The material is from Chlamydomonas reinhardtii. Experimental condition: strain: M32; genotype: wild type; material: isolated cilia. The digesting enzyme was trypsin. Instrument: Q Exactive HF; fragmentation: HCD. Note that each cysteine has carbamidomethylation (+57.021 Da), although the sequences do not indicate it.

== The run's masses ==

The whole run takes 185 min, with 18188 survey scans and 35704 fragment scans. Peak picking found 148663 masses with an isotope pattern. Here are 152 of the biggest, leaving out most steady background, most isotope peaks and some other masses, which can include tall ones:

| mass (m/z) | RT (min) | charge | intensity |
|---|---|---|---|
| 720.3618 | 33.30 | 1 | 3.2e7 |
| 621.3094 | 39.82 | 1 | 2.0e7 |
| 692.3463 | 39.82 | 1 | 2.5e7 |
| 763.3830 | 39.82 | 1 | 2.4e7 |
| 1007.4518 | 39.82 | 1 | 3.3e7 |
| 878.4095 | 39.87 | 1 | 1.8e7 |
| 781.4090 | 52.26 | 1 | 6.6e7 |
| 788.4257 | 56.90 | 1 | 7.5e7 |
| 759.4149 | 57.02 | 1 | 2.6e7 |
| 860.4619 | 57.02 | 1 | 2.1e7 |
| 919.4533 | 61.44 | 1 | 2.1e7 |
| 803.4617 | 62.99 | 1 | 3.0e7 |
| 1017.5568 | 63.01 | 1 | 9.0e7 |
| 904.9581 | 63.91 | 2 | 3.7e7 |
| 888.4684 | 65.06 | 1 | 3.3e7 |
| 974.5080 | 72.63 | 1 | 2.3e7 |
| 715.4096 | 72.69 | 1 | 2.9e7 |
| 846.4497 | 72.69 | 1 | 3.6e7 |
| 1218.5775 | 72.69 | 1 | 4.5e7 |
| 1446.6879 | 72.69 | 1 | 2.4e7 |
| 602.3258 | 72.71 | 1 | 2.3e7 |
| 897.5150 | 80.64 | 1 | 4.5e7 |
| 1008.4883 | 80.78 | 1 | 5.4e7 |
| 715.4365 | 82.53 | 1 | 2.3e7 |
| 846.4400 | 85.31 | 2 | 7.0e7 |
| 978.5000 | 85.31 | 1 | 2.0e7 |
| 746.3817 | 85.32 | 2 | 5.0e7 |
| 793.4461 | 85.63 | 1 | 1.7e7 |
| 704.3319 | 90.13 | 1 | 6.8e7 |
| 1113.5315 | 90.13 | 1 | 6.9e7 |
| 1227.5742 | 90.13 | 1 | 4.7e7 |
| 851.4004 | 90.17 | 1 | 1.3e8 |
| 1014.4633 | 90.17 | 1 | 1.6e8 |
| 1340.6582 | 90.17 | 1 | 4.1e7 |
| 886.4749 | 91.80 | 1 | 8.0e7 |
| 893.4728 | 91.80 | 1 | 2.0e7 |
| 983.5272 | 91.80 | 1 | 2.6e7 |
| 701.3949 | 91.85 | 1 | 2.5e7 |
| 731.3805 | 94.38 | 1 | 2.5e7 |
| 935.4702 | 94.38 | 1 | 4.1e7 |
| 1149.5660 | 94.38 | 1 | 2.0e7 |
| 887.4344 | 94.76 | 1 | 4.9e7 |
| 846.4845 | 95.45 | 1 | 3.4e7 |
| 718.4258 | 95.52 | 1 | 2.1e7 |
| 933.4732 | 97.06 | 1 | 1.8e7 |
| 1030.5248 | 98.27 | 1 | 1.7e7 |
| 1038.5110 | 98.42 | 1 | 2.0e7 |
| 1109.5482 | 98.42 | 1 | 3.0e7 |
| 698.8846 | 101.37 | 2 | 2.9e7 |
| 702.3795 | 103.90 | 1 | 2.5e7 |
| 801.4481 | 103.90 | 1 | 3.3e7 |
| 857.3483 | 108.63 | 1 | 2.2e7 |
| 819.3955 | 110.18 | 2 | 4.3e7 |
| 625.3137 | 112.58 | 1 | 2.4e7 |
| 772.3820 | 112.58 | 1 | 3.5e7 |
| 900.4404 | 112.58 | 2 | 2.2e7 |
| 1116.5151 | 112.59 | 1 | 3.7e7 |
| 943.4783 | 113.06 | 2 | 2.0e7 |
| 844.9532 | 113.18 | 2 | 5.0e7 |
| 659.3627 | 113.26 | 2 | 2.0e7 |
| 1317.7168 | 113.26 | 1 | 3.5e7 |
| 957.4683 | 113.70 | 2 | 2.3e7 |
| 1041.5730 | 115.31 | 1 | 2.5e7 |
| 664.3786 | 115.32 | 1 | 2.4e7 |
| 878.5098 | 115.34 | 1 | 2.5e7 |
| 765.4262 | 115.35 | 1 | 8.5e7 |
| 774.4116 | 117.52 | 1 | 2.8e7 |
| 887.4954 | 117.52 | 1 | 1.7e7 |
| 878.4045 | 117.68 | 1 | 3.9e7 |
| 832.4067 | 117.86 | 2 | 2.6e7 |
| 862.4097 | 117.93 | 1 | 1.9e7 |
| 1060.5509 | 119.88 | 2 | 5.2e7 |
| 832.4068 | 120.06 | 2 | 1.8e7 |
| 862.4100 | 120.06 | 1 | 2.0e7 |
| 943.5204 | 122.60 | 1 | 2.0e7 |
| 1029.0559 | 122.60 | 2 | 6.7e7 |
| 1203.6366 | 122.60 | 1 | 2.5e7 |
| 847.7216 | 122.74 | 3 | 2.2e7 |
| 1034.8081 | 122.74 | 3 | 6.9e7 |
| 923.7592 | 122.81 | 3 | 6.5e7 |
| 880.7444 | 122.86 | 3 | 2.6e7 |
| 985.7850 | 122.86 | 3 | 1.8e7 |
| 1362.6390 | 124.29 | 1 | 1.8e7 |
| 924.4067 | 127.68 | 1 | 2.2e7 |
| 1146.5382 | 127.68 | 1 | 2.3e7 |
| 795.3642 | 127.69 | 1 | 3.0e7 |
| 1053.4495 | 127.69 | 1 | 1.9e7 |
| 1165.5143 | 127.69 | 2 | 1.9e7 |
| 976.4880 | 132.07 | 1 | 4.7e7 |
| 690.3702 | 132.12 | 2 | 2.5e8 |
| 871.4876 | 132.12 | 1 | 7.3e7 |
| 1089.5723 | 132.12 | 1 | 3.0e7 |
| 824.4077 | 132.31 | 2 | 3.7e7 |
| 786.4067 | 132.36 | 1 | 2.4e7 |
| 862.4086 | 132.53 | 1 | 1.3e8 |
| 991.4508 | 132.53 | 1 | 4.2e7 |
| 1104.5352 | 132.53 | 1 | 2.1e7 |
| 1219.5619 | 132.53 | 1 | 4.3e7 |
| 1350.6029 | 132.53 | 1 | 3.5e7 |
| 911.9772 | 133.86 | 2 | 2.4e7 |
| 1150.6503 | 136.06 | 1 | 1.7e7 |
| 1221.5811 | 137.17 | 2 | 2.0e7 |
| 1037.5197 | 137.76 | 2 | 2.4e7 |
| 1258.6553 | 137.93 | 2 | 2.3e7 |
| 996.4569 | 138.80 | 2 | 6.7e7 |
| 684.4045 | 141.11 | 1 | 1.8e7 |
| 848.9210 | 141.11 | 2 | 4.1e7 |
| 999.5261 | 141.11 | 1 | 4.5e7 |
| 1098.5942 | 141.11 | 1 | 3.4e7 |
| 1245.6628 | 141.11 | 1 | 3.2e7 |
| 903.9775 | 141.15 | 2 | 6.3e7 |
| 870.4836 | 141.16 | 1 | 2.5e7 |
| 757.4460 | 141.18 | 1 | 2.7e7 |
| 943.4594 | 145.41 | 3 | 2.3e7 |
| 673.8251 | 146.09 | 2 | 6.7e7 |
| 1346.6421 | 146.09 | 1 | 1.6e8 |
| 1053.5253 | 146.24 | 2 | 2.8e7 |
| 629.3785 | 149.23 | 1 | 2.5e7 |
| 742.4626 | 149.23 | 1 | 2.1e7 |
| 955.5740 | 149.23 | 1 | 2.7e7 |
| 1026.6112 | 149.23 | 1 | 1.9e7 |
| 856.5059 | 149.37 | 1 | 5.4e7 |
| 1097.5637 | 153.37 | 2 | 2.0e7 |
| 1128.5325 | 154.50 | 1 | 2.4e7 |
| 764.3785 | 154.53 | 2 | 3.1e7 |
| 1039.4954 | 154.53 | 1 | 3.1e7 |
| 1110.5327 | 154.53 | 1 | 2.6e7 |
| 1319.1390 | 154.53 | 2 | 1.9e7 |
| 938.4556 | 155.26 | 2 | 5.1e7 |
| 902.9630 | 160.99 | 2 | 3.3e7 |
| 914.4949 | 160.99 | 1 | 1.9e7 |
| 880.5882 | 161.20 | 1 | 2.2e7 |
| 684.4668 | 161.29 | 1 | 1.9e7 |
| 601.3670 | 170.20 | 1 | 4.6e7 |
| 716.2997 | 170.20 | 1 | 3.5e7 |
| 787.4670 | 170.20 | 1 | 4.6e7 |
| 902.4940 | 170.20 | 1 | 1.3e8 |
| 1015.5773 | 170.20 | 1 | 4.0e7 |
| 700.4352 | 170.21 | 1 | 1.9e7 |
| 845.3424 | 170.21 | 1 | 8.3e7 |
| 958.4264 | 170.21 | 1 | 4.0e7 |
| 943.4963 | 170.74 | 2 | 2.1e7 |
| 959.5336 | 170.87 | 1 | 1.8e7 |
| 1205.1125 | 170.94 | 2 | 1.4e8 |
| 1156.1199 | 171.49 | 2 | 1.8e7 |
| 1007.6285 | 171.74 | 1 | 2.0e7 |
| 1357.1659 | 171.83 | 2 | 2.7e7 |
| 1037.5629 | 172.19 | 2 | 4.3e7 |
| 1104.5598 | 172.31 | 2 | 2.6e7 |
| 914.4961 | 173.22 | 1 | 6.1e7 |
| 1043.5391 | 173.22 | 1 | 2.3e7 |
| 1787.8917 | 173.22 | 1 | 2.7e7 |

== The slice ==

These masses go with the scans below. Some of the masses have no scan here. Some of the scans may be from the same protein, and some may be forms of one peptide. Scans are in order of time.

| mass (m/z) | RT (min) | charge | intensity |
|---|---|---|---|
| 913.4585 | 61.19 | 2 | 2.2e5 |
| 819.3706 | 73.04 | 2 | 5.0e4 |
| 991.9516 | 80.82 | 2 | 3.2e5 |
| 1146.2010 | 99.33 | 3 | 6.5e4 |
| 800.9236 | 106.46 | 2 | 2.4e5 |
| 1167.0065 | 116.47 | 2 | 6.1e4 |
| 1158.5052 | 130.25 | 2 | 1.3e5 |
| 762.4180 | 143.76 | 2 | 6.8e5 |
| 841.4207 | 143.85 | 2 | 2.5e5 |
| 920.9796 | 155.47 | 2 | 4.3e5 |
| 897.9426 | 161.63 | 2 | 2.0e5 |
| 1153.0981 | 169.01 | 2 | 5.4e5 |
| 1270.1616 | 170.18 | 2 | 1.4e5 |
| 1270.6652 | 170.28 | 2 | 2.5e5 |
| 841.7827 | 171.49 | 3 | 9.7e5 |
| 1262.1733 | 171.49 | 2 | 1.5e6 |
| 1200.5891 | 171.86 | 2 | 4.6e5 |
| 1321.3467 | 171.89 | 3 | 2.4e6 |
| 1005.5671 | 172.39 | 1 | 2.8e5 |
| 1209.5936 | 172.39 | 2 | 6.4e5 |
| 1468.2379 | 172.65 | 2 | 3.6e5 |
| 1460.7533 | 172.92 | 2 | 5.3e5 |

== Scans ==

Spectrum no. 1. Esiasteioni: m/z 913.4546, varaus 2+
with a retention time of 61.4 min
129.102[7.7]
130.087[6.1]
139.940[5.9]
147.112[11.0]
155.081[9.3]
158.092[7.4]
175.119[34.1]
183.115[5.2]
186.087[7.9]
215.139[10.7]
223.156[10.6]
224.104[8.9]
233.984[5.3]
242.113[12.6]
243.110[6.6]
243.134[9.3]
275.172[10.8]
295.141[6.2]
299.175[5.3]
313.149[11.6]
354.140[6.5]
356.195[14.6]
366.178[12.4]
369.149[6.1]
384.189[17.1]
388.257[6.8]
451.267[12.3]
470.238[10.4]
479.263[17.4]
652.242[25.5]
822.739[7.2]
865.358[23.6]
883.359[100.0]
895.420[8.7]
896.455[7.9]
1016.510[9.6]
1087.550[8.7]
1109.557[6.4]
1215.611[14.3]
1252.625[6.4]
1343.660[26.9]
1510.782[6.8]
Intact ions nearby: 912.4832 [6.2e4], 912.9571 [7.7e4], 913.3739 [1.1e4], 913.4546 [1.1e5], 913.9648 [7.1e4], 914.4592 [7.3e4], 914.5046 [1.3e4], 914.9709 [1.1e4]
Call: PGSAAVGAGAAGGGGSAGTSPIR 0.90
Source protein: Uncharacterized protein (CHLRE_05g243801v5, A0A2K3DSB2)
Fragment ions:
b2	155.081
y1-NH3	158.092
y1	175.119
int(GAG)	186.087
b3-H2O	224.104
b3	242.113
int(AGGG)	243.110
b4-H2O	295.141
b4	313.149
a5	356.195
b5-H2O	366.178
b5	384.189
y12	1016.510
y13	1087.550
y15	1215.611
y17	1343.660

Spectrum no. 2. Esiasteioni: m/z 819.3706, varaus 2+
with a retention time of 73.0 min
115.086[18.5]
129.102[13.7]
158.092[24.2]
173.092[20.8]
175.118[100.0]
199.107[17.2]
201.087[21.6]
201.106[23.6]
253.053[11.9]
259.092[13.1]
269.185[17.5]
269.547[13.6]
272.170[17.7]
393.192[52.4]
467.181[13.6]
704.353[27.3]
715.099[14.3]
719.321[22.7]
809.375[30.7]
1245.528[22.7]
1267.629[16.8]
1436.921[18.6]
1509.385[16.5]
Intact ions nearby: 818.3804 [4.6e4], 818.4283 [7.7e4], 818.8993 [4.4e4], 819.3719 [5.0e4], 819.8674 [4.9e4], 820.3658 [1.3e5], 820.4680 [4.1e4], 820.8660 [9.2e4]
Call: AEPMREDSITDMSR 0.80 or another sequence or form 0.20
Source protein: Calcium-dependent protein kinase (CHLRE_19g750597v5, A0A2K3CND8), if the peptide is right
Fragment ions:
y1-NH3	158.092
a2	173.092
y1	175.118
b2	201.087
y3	393.192
y12++	719.321
y7	809.375
b11	1245.528

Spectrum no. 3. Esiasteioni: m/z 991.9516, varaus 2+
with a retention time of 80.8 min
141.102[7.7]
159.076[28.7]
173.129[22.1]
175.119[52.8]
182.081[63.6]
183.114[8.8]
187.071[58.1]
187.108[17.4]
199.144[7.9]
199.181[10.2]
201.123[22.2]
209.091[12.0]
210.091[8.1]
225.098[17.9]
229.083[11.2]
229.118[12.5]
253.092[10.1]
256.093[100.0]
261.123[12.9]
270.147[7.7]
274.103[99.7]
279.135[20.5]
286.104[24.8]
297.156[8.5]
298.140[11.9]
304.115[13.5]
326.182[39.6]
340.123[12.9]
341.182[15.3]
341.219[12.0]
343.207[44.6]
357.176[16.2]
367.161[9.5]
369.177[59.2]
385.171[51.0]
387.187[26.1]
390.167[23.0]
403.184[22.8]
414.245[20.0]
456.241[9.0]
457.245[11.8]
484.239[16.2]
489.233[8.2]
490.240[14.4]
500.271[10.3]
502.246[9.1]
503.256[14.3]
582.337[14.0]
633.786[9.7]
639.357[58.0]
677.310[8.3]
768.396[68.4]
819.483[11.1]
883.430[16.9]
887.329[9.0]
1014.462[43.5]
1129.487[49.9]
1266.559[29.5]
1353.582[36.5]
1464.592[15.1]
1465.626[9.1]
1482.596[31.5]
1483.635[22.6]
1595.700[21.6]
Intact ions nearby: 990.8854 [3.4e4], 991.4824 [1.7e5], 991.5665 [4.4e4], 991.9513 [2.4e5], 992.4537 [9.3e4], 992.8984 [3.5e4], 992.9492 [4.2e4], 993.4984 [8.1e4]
Call: DASLIESHDMDEGPAAPAR picked at isotope +1 0.99
Source protein: Intraflagellar transport protein 46 (IFT46, A2T2X4)
Fragment ions:
a2	159.076
int(SL-CO)	173.129
y1	175.119
int(SL-H2O)	183.114
b2	187.071
int(SL)	201.123
int(SH)	225.098
int(HD)	253.092
b3-H2O	256.093
b3	274.103
int(GPAA)	297.156
y3-NH3	326.182
int(SHD)	340.123
y3	343.207
b4-H2O	369.177
b4	387.187
y4	414.245
b5	500.271
y6	582.337
y12++	633.786
y7	639.357
y8	768.396
y9	883.430
y10	1014.462
y11	1129.487
y12	1266.559
y13	1353.582
y14-H2O	1464.592
y15	1595.700

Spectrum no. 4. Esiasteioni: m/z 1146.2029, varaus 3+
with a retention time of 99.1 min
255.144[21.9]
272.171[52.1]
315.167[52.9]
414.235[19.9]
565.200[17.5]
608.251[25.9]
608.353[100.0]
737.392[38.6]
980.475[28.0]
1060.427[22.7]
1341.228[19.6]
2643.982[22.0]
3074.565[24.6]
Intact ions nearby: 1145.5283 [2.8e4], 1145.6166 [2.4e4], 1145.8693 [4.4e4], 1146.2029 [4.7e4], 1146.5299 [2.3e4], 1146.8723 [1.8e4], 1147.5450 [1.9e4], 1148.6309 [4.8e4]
Call: SQVVQNQPHDEEVNLSESESFAGADEPPAAPR picked at isotope +2 0.50 or another sequence or form 0.50
Source protein: Intraflagellar transport protein 46 (IFT46, A2T2X4), if the peptide is right
Fragment ions:
y2-NH3	255.144
y2	272.171
b3	315.167
b4	414.235
y6	608.353
y7	737.392
y10	980.475

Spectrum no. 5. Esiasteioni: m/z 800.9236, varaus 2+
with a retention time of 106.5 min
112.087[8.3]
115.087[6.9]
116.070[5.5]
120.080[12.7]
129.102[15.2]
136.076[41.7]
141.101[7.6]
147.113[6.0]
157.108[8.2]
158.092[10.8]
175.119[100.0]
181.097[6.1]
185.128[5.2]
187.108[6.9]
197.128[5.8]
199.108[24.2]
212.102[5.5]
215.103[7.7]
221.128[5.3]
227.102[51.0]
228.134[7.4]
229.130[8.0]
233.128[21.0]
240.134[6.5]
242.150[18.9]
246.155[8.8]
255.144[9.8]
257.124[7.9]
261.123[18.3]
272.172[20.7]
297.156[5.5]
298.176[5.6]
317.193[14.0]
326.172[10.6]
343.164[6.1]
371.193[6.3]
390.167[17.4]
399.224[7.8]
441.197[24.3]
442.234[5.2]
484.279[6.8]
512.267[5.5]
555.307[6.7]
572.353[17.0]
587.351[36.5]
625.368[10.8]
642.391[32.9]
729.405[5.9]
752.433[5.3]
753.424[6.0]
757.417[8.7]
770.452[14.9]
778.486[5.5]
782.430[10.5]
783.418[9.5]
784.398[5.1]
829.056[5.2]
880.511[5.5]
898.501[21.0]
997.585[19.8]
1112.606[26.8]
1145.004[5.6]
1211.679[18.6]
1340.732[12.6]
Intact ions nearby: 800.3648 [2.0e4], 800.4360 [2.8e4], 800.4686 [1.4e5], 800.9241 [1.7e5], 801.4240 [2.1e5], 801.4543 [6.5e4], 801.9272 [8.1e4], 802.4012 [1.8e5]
Call: YPEVDVQQPLSVAR 0.99
Source protein: Uncharacterized protein (CHLRE_05g243801v5, A0A2K3DSB2)
Fragment ions:
imm. R-NH3	112.087
imm. Y	136.076
y1-H2O	157.108
y1-NH3	158.092
y1	175.119
int(SV)	187.108
int(PE-CO)	199.108
int(VD)	215.103
int(PE)	227.102
int(VQ)	228.134
y2-NH3	229.130
a2	233.128
y2	246.155
int(QQ)	257.124
b2	261.123
int(PLS)	298.176
int(PEV)	326.172
int(DVQ)	343.164
b3	390.167
int(PEVD)	441.197
y6-NH3	625.368
y6	642.391
y7-H2O	752.433
y7-NH3	753.424
y7	770.452
y8-H2O	880.511
y8	898.501
y9	997.585
y10	1112.606
y11	1211.679
y12	1340.732

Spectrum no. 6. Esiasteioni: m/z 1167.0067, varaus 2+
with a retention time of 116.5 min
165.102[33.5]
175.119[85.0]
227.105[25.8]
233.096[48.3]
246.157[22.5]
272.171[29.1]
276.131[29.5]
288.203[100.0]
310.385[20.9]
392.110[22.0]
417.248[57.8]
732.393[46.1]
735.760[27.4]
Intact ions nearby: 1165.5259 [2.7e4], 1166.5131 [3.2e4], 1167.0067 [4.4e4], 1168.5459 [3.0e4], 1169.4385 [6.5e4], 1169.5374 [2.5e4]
Call: EMFQEM(ox)DEDGSATITVDELR picked at isotope +1 0.45 or EM(ox)FQEMDEDGSATITVDELR picked at isotope +1 0.15 or another sequence or form 0.40
Too few site-determining ions to place the modification firmly.
Source protein: Calcium-dependent protein kinase (CHLRE_19g750597v5, A0A2K3CND8), if the peptide is right
Fragment ions, assuming the first:
y1	175.119
a2	233.096
y2	288.203
int(EM(ox)D)	392.110
y3	417.248
y6	732.393

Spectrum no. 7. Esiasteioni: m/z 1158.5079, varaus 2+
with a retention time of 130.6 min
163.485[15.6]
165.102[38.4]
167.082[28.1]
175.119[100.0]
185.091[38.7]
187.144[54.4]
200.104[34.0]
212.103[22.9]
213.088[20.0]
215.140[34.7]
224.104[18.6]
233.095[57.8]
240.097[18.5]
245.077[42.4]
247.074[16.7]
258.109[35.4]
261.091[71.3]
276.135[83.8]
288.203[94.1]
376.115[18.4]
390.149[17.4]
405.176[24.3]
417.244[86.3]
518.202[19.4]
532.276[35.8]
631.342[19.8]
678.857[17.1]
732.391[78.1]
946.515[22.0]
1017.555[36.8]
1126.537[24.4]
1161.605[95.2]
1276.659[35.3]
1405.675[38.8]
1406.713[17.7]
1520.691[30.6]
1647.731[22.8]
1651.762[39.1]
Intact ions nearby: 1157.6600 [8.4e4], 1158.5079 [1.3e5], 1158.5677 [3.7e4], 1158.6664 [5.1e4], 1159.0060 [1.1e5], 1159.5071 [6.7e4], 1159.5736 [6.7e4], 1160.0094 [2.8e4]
Call: EMFQEMDEDGSATITVDELR 0.99
Source protein: Calcium-dependent protein kinase (CHLRE_19g750597v5, A0A2K3CND8)
Fragment ions:
y1	175.119
int(TI-CO)	187.144
int(TI)	215.140
a2	233.095
int(QE-H2O)	240.097
int(DE)	245.077
int(MD)	247.074
int(QE)	258.109
b2	261.091
int(FQ)	276.135
y2	288.203
int(EMD)	376.115
b3-H2O	390.149
int(FQE)	405.176
y3	417.244
b4-H2O	518.202
y4	532.276
y5	631.342
y6	732.391
y8	946.515
y9	1017.555
y11	1161.605
y12	1276.659
y13	1405.675
y14	1520.691
y15	1651.762

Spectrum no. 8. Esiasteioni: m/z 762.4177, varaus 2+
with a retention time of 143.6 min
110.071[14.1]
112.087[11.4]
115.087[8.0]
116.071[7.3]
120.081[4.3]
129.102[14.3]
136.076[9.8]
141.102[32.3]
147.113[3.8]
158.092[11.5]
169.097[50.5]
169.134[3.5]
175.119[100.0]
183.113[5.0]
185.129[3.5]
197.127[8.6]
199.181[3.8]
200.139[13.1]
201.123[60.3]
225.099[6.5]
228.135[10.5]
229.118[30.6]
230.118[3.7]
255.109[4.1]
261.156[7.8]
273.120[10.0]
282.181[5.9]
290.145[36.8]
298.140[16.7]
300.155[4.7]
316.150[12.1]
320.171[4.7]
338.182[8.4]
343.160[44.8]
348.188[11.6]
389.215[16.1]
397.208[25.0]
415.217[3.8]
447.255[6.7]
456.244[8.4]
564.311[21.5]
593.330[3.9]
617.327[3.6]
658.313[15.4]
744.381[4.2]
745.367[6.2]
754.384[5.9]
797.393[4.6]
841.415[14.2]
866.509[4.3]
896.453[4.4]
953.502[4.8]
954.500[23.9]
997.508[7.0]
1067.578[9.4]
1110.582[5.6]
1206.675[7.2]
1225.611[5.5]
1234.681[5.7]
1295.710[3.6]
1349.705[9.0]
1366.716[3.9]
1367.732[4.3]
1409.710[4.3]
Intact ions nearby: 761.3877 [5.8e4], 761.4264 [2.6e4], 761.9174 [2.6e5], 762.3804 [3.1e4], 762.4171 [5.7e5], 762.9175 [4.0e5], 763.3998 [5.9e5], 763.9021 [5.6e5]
Call: DINLILSHIDVDR picked at isotope +1 0.99
Source protein: EF-hand domain-containing protein (CHLRE_07g347050v5, A0A2K3DL29)
Fragment ions:
imm. H	110.071
imm. R-NH3	112.087
y1-NH3	158.092
y1	175.119
int(IN-CO)	200.139
a2	201.123
int(SH)	225.099
int(IN)	228.135
b2	229.118
y2-NH3	273.120
y2	290.145
int(LSH-H2O)	320.171
int(LSH)	338.182
b3	343.160
y3	389.215
b4	456.244
y5	617.327
y6	754.384
y7	841.415
y8	954.500
y9	1067.578

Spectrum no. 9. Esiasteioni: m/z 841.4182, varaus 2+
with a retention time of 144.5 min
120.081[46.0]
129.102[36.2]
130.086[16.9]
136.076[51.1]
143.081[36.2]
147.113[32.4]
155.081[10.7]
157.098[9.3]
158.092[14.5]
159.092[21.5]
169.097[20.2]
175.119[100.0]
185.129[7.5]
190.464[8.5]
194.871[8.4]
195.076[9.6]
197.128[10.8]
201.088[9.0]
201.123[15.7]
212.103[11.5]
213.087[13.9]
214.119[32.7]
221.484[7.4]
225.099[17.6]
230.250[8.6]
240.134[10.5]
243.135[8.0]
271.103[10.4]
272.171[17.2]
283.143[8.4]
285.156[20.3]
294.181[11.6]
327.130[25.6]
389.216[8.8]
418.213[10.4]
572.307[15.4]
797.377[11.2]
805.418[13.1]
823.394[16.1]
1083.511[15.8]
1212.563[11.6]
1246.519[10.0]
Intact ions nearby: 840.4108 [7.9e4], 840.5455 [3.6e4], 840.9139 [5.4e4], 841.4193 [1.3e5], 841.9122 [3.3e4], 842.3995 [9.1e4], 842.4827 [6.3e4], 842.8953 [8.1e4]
Call: AAAAALEYDLTMGLDR picked at isotope +1 0.80 or another sequence or form 0.20
Source protein: Uncharacterized protein (CHLRE_05g243801v5, A0A2K3DSB2), if the peptide is right
Fragment ions:
imm. Y	136.076
b2	143.081
y1-NH3	158.092
y1	175.119
b3	214.119
b4	285.156
y7	805.418
y9	1083.511
y10	1212.563

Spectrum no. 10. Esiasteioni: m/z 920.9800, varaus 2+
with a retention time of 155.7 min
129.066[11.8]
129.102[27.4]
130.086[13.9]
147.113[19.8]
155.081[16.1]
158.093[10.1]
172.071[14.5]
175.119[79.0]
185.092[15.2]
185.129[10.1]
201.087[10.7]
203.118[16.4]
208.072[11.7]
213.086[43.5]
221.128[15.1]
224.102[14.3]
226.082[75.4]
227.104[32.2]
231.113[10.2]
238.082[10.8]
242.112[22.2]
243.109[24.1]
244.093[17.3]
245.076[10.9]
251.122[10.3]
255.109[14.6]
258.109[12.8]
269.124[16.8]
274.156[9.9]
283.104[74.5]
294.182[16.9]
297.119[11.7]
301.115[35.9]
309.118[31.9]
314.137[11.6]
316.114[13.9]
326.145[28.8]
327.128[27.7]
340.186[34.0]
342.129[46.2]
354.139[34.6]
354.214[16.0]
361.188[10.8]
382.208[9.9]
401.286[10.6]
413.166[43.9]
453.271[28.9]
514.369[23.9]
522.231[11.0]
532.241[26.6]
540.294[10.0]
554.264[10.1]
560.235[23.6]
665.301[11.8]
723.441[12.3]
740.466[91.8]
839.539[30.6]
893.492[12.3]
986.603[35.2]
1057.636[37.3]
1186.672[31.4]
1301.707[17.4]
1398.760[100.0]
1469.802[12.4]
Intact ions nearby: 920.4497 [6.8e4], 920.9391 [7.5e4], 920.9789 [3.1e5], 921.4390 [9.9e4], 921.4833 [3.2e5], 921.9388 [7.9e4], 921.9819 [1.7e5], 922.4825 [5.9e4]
Call: ENGAAPDEAFVPEILIR 0.99
Source protein: Calcium-dependent protein kinase (CHLRE_19g750597v5, A0A2K3CND8)
Fragment ions:
int(GA)	129.066
y1-NH3	158.093
int(NG)	172.071
y1	175.119
int(PD-CO)	185.092
int(EA)	201.087
int(PD)	213.086
b2-H2O	226.082
int(PE)	227.104
int(NGA)	243.109
b2	244.093
int(DE)	245.076
b3-H2O	283.104
b3	301.115
int(DEA)	316.114
int(PEI)	340.186
int(PDE)	342.129
b4-H2O	354.139
y3	401.286
int(APDE)	413.166
int(PEIL)	453.271
y4	514.369
b6-H2O	522.231
int(PDEAF)	560.235
y6-NH3	723.441
y6	740.466
y7	839.539
y8	986.603
y9	1057.636
y10	1186.672
y11	1301.707
y12	1398.760
y13	1469.802

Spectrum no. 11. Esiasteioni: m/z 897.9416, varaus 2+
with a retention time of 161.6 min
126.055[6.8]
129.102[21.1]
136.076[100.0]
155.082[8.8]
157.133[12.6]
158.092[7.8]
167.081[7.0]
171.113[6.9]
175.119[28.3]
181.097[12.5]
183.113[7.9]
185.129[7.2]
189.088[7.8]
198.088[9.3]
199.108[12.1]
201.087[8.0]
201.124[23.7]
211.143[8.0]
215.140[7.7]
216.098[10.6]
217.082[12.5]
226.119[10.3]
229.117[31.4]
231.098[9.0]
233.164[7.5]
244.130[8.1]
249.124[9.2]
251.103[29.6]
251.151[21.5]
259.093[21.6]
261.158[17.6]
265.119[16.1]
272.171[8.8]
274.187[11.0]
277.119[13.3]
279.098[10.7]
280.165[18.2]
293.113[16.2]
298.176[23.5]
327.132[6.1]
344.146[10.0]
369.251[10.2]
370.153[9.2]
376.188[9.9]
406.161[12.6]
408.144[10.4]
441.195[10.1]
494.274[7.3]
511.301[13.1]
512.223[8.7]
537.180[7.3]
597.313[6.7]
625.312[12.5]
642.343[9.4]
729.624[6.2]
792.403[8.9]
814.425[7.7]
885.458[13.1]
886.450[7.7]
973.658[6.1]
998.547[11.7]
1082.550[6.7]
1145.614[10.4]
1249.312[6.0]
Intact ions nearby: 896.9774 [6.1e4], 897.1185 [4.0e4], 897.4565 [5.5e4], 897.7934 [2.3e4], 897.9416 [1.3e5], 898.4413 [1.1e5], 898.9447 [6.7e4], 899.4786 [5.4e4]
Call: IDYEEFLAATMHLNK 0.99
Source protein: Calcium-dependent protein kinase (CHLRE_19g750597v5, A0A2K3CND8)
Fragment ions:
y1-H2O	129.102
imm. Y	136.076
a2	201.124
b2	229.117
y2-NH3	244.130
y2	261.158
int(TMH)	370.153
int(EEF)	406.161
int(ATMH)	441.195
y4-NH3	494.274
y4	511.301
int(DYEE)	537.180
y5-NH3	625.312
y5	642.343
y7	814.425
y8	885.458
y9	998.547
y10	1145.614

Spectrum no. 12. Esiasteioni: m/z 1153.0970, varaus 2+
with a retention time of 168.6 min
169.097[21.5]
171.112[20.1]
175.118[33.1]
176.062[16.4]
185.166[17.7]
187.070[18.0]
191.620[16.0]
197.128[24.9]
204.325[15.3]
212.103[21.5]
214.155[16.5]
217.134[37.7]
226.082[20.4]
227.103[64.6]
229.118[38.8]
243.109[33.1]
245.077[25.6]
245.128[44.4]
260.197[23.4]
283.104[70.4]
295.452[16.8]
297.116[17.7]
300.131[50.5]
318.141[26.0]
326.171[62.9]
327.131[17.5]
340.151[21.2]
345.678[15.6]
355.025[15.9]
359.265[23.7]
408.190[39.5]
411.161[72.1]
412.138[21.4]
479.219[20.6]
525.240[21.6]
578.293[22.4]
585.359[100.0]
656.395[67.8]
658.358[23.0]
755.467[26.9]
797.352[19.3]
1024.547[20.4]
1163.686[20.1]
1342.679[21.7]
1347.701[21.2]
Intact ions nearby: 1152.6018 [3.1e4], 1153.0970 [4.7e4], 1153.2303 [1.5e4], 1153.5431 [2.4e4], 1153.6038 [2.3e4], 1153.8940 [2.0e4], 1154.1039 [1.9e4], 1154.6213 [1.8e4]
Call: EGNQLDEIVGSPFYVAPEVLK picked at isotope +1 0.90
Source protein: Calcium-dependent protein kinase (CHLRE_19g750597v5, A0A2K3CND8)
Fragment ions:
b2	187.070
y2	260.197
b3-H2O	283.104
int(GNQ)	300.131
int(PEV)	326.171
y3	359.265
int(PFY)	408.190
b4-H2O	411.161
int(PFYVA)	578.293
y5	585.359
y6	656.395
y7	755.467

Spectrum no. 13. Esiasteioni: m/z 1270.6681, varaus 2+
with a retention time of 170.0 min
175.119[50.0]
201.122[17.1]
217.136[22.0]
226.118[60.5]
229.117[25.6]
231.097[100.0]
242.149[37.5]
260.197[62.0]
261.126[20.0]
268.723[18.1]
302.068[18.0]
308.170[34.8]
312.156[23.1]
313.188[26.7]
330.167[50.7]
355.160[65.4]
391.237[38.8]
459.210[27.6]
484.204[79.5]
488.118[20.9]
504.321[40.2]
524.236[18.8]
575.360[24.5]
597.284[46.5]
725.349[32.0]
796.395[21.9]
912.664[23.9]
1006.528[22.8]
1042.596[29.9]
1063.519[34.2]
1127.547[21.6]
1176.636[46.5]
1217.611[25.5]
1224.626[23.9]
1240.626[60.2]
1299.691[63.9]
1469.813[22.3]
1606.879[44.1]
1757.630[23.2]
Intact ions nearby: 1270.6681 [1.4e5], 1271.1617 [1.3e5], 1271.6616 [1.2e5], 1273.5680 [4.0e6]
Call: TEVETM(ox)LLHGLPQEELQALMLK picked at isotope +1 0.99
Source protein: EF-hand domain-containing protein (CHLRE_07g347050v5, A0A2K3DL29)
Fragment ions:
int(EV-CO)	201.122
int(PQ)	226.118
int(EV)	229.117
b2	231.097
int(LQ)	242.149
y2	260.197
int(M(ox)L)	261.126
int(LHG)	308.170
b3-H2O	312.156
int(LQA)	313.188
b3	330.167
int(PQE)	355.160
y3	391.237
b4	459.210
int(PQEE)	484.204
y4	504.321
y5	575.360
int(PQEELQ)	725.349
b9-CH4SO	1006.528
b10	1127.547
b11-CH4SO	1176.636
b11	1240.626
y11	1299.691
y13	1469.813
y14	1606.879

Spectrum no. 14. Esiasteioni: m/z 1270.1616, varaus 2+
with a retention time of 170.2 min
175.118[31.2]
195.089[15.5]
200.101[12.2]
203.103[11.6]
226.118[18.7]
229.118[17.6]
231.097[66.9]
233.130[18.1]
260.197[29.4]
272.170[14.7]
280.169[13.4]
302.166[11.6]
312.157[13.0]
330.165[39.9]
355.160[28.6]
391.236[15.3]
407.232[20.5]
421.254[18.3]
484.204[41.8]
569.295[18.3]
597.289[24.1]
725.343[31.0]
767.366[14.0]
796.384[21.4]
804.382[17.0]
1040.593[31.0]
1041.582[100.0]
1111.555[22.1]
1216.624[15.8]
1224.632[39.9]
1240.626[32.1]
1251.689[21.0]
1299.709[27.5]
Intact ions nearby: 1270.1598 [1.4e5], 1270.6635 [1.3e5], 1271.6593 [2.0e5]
Call: TEVETMLLHGLPQEELQALM(ox)LK 0.85 or TEVETM(ox)LLHGLPQEELQALMLK 0.05
Too few site-determining ions to place the modification firmly.
Source protein: EF-hand domain-containing protein (CHLRE_07g347050v5, A0A2K3DL29)
Fragment ions, assuming the first:
a2	203.103
b2	231.097
y2	260.197
a3	302.166
b3-H2O	312.157
b3	330.165
int(PQE)	355.160
y3	407.232
int(LLHG)	421.254
int(PQEE)	484.204
int(PQEEL)	597.289
int(PQEELQ)	725.343
b7	804.382
b10	1111.555
b11	1224.632
y11-CH4SO	1251.689

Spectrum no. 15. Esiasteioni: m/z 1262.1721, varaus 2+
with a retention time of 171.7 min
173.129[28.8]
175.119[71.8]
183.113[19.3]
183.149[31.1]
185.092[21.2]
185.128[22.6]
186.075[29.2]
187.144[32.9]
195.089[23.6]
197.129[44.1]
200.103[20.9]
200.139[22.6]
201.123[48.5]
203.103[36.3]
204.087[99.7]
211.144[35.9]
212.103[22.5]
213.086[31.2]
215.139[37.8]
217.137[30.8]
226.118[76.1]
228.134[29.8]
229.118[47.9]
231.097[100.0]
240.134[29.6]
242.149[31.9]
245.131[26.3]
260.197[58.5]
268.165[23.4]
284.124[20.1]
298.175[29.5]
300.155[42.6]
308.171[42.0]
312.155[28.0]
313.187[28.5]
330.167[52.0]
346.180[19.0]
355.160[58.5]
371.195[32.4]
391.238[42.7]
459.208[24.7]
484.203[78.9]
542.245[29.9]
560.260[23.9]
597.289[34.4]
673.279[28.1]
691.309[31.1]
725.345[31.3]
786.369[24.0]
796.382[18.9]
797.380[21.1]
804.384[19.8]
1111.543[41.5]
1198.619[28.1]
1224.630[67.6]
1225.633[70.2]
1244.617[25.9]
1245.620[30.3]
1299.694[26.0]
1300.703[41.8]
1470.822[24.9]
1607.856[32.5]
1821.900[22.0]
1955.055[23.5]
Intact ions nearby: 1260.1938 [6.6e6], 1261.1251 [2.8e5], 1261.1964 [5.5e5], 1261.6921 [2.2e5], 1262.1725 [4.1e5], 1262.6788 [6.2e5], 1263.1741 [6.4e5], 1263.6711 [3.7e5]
Relative to scan 14, this peptide measures about 15.98 Da lighter. Shared peaks include scan 14's b2, b3, b7, b10, b11 and y2.
Call: TEVETMLLHGLPQEELQALMLK 0.90
Source protein: EF-hand domain-containing protein (CHLRE_07g347050v5, A0A2K3DL29)
Fragment ions:
a2	203.103
b2-H2O	213.086
b2	231.097
y2	260.197
int(GLP)	268.165
int(LHG)	308.171
b3-H2O	312.155
int(LQA)	313.187
b3	330.167
int(TML)	346.180
int(PQE)	355.160
int(ELQ)	371.195
y3	391.238
b4	459.208
int(PQEE)	484.203
b5-H2O	542.245
b5	560.260
int(PQEEL)	597.289
b6-H2O	673.279
int(PQEELQ)	725.345
b7-H2O	786.369
b7	804.384
b10	1111.543
b11	1224.630
b11 iso1	1225.633
y11	1299.694

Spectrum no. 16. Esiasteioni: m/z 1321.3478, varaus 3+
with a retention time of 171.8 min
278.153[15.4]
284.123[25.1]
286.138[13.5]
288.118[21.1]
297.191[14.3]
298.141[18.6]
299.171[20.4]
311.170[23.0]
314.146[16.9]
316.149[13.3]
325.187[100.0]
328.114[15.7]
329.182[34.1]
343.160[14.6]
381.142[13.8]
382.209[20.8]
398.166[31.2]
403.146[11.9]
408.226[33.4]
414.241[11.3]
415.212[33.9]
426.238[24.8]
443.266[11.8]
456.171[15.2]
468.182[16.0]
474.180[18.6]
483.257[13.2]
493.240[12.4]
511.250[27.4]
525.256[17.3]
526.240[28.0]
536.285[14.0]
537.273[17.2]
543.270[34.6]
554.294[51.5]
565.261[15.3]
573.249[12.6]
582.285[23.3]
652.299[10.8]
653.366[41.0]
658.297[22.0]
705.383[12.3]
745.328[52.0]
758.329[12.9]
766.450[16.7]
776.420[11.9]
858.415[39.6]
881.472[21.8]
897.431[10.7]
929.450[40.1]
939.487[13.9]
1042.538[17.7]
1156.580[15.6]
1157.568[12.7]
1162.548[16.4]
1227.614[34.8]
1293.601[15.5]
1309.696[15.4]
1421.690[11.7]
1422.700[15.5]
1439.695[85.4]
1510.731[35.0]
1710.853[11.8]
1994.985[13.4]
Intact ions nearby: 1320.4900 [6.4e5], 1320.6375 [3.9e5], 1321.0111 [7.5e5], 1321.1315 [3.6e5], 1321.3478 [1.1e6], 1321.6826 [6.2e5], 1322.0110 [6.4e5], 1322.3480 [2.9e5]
Call: VDTEGAGQLTLPQVTQVLDGLNSLAPDANLALSDQHMK picked at isotope +2 0.80 or another sequence or form 0.20
Source protein: EF-hand domain-containing protein (CHLRE_07g347050v5, A0A2K3DL29), if the peptide is right
Fragment ions:
y2	278.153
int(APD)	284.123
int(LDG)	286.138
int(TEG)	288.118
b3-H2O	298.141
int(GQL)	299.171
int(QVT-H2O)	311.170
int(GAGQ)	314.146
b3	316.149
int(PQV)	325.187
int(QVT)	329.182
int(PDAN)	398.166
int(DTEG)	403.146
y3	415.212
int(SDQH)	468.182
int(PDANL)	511.250
y4-H2O	525.256
y4-NH3	526.240
y4	543.270
int(PQVTQ)	554.294
b6	573.249
int(PDANLA)	582.285
int(PQVTQV)	653.366
y5	658.297
y6	745.328
b8	758.329
y7	858.415
y8	929.450
y9	1042.538
y10	1156.580
y11	1227.614
y13-H2O	1421.690
y13-H2O iso1	1422.700
y13	1439.695
y14	1510.731
y16	1710.853
y19	1994.985

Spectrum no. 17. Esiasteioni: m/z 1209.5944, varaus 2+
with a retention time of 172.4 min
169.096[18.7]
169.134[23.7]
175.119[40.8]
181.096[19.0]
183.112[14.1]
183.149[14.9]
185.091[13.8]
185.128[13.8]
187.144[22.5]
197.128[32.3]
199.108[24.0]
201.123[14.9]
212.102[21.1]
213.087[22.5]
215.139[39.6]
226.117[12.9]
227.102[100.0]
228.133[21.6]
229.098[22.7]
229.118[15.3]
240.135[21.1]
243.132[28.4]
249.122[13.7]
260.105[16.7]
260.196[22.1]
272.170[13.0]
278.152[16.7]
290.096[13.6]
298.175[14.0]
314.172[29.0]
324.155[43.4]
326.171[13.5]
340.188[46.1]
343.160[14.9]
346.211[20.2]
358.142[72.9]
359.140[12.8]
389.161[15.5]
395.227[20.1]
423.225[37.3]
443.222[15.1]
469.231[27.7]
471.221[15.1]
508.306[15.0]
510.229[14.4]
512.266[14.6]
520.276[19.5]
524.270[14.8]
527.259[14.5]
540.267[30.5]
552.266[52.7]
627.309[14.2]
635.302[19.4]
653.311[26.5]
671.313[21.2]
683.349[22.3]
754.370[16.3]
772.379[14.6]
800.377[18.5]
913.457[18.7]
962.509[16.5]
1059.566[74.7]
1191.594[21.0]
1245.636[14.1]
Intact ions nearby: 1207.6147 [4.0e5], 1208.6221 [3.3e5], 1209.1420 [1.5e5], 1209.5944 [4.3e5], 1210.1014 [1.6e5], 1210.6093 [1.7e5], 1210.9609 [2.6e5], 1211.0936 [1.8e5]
Call: MPEIEALMQEWPPEVETFLK picked at isotope +1 0.80 or MPEIEALMQ(deam)EWPPEVETFLK 0.05 or another sequence or form 0.15
Either deamidation, or the instrument picked a heavier isotope.
Source protein: Intraflagellar transport protein 46 (IFT46, A2T2X4)
Fragment ions, assuming the first:
b2	229.098
y2	260.196
b3	358.142
b4	471.221
y4	508.306
y8	962.509
y9	1059.566
y10	1245.636

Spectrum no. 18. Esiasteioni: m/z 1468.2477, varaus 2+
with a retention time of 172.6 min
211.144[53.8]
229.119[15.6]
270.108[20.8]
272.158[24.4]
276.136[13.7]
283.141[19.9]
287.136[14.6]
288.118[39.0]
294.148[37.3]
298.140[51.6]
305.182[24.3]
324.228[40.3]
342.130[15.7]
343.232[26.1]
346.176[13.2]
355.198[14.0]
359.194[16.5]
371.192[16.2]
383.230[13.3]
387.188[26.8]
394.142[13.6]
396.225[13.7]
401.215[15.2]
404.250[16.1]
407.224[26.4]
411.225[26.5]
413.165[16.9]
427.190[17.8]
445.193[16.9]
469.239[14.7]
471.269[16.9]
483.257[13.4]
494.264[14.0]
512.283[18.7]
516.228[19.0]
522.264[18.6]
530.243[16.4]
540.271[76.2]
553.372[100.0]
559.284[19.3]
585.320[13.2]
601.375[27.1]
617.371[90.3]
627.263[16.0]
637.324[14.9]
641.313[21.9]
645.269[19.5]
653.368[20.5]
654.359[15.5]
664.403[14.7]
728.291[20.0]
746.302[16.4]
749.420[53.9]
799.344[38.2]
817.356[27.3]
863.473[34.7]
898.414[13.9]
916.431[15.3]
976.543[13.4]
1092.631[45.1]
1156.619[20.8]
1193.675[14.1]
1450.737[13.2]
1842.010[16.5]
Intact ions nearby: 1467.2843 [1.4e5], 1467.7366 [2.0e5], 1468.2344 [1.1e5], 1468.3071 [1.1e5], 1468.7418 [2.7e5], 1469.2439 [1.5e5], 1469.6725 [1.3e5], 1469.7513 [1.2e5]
Call: ATDVEETAVMFDIAALTPAELEPILM(ox)K picked at isotope +1 0.90
Source protein: EF-hand domain-containing protein (CHLRE_07g347050v5, A0A2K3DL29)
Fragment ions:
b3-H2O	270.108
int(TAV)	272.158
y2-H2O	276.136
b3	288.118
y2	294.148
int(PAE)	298.140
int(PIL)	324.228
y3-CH4SO	343.232
a4	359.194
int(DIAA)	371.192
int(ALTP)	383.230
b4	387.188
int(MFD)	394.142
int(PAEL)	411.225
int(TDVE)	445.193
b5	516.228
y5-CH4SO	553.372
y5	617.371
b6-H2O	627.263
b6	645.269
b8-H2O	799.344
b8	817.356
b9-H2O	898.414
b9	916.431
y10-CH4SO	1092.631
y10	1156.619
y11-CH4SO	1193.675

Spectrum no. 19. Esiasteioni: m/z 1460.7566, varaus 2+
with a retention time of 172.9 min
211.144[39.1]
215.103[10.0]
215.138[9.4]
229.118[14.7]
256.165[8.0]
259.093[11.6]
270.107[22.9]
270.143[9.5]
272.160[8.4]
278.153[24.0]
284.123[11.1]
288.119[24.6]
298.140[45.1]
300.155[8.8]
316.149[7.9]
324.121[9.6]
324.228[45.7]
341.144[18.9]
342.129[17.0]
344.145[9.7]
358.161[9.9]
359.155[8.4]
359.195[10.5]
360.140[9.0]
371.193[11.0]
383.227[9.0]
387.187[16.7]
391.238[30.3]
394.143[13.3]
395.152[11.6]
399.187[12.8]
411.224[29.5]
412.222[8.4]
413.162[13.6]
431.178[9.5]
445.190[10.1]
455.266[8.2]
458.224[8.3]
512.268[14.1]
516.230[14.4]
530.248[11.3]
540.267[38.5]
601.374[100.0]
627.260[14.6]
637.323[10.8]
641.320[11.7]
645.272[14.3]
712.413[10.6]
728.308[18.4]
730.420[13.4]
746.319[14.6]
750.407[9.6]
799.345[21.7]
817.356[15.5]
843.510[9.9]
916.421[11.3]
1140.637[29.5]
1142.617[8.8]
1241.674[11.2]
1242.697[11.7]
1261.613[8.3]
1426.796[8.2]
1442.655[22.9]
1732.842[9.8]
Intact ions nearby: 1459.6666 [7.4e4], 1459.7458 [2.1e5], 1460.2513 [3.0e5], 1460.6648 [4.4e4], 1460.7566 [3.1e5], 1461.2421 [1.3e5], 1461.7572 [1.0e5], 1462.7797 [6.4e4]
Call: ATDVEETAVMFDIAALTPAELEPILMK picked at isotope +2 0.99
Source protein: EF-hand domain-containing protein (CHLRE_07g347050v5, A0A2K3DL29)
Fragment ions:
int(IAA)	256.165
b3-H2O	270.107
int(TPA)	270.143
int(TAV)	272.160
y2	278.153
b3	288.119
int(PAE)	298.140
int(DIA)	300.155
int(TDV)	316.149
int(PIL)	324.228
int(EET-H2O)	342.129
int(DVE)	344.145
int(VEE)	358.161
a4	359.195
int(EET)	360.140
int(DIAA)	371.193
int(ALTP)	383.227
b4	387.187
y3	391.238
int(MFD)	394.143
int(TPAE)	399.187
int(PAEL)	411.224
int(EETA)	431.178
int(TDVE)	445.190
int(PILM)	455.266
b5	516.230
int(PAELE)	540.267
y5	601.374
b6-H2O	627.260
int(PAELEP)	637.323
b6	645.272
y6-H2O	712.413
b7-H2O	728.308
y6	730.420
b7	746.319
b8-H2O	799.345
b8	817.356
b9	916.421
y10	1140.637
y11	1241.674

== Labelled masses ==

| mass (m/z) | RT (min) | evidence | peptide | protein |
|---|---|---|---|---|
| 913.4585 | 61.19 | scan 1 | PGSAAVGAGAAGGGGSAGTSPIR | Uncharacterized protein (A0A2K3DSB2) |
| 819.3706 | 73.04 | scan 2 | AEPMREDSITDMSR (uncertain) | Calcium-dependent protein kinase (A0A2K3CND8), if the peptide is right |
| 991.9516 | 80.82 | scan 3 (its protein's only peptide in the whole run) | DASLIESHDMDEGPAAPAR picked at isotope +1 | IFT46 (rests on one peptide) |
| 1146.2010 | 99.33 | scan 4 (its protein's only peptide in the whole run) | SQVVQNQPHDEEVNLSESESFAGADEPPAAPR picked at isotope +2 (only a guess) | IFT46, if the peptide is right (rests on one peptide) |
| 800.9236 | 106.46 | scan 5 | YPEVDVQQPLSVAR | Uncharacterized protein (A0A2K3DSB2) |
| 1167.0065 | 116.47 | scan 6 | EMFQEM(ox)DEDGSATITVDELR picked at isotope +1 (only a guess) | Calcium-dependent protein kinase (A0A2K3CND8), if the peptide is right |
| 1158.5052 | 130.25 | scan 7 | EMFQEMDEDGSATITVDELR | Calcium-dependent protein kinase (A0A2K3CND8) |
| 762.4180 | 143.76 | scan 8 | DINLILSHIDVDR picked at isotope +1 | EF-hand domain-containing protein (A0A2K3DL29) |
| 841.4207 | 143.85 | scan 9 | AAAAALEYDLTMGLDR picked at isotope +1 (uncertain) | Uncharacterized protein (A0A2K3DSB2), if the peptide is right |
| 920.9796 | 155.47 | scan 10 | ENGAAPDEAFVPEILIR | Calcium-dependent protein kinase (A0A2K3CND8) |
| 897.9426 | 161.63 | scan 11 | IDYEEFLAATMHLNK | Calcium-dependent protein kinase (A0A2K3CND8) |
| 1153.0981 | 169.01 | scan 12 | EGNQLDEIVGSPFYVAPEVLK picked at isotope +1 | Calcium-dependent protein kinase (A0A2K3CND8) |
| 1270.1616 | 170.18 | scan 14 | TEVETMLLHGLPQEELQALM(ox)LK (site uncertain) | EF-hand domain-containing protein (A0A2K3DL29) |
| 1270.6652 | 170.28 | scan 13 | TEVETM(ox)LLHGLPQEELQALMLK picked at isotope +1 | EF-hand domain-containing protein (A0A2K3DL29) |
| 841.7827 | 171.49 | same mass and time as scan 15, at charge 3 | TEVETMLLHGLPQEELQALMLK | EF-hand domain-containing protein (A0A2K3DL29) |
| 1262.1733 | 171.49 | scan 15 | TEVETMLLHGLPQEELQALMLK | EF-hand domain-containing protein (A0A2K3DL29) |
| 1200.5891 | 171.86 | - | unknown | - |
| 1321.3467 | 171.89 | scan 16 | VDTEGAGQLTLPQVTQVLDGLNSLAPDANLALSDQHMK picked at isotope +2 (uncertain) | EF-hand domain-containing protein (A0A2K3DL29), if the peptide is right |
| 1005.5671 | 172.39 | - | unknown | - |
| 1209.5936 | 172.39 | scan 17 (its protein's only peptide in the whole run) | MPEIEALMQEWPPEVETFLK picked at isotope +1 (uncertain) | IFT46 (rests on one peptide) |
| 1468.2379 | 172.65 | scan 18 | ATDVEETAVMFDIAALTPAELEPILM(ox)K picked at isotope +1 | EF-hand domain-containing protein (A0A2K3DL29) |
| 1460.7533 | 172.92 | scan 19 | ATDVEETAVMFDIAALTPAELEPILMK picked at isotope +2 | EF-hand domain-containing protein (A0A2K3DL29) |

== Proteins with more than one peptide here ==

- Scans 1 and 5: 2 peptides of Uncharacterized protein (CHLRE_05g243801v5, A0A2K3DSB2). These scans cover residues 930-952 and 1759-1772 of its 1772 residues. Scan 9 may belong here too.
- Scans 3 and 17: 2 peptides of Intraflagellar transport protein 46 (IFT46, A2T2X4). These scans cover residues 56-74 and 243-262 of its 344 residues. Scan 4 may belong here too.
- Scans 7, 10, 11 and 12: 4 peptides of Calcium-dependent protein kinase (CHLRE_19g750597v5, A0A2K3CND8). These scans cover residues 188-208, 294-310, 342-361 and 391-405 of its 541 residues. Scans 2 and 6 may belong here too.
- Scans 8, 13, 14, 15, 18 and 19: 3 peptides of EF-hand domain-containing protein (CHLRE_07g347050v5, A0A2K3DL29). These scans cover residues 73-99, 183-204 and 237-249 of its 500 residues. Scan 16 may belong here too.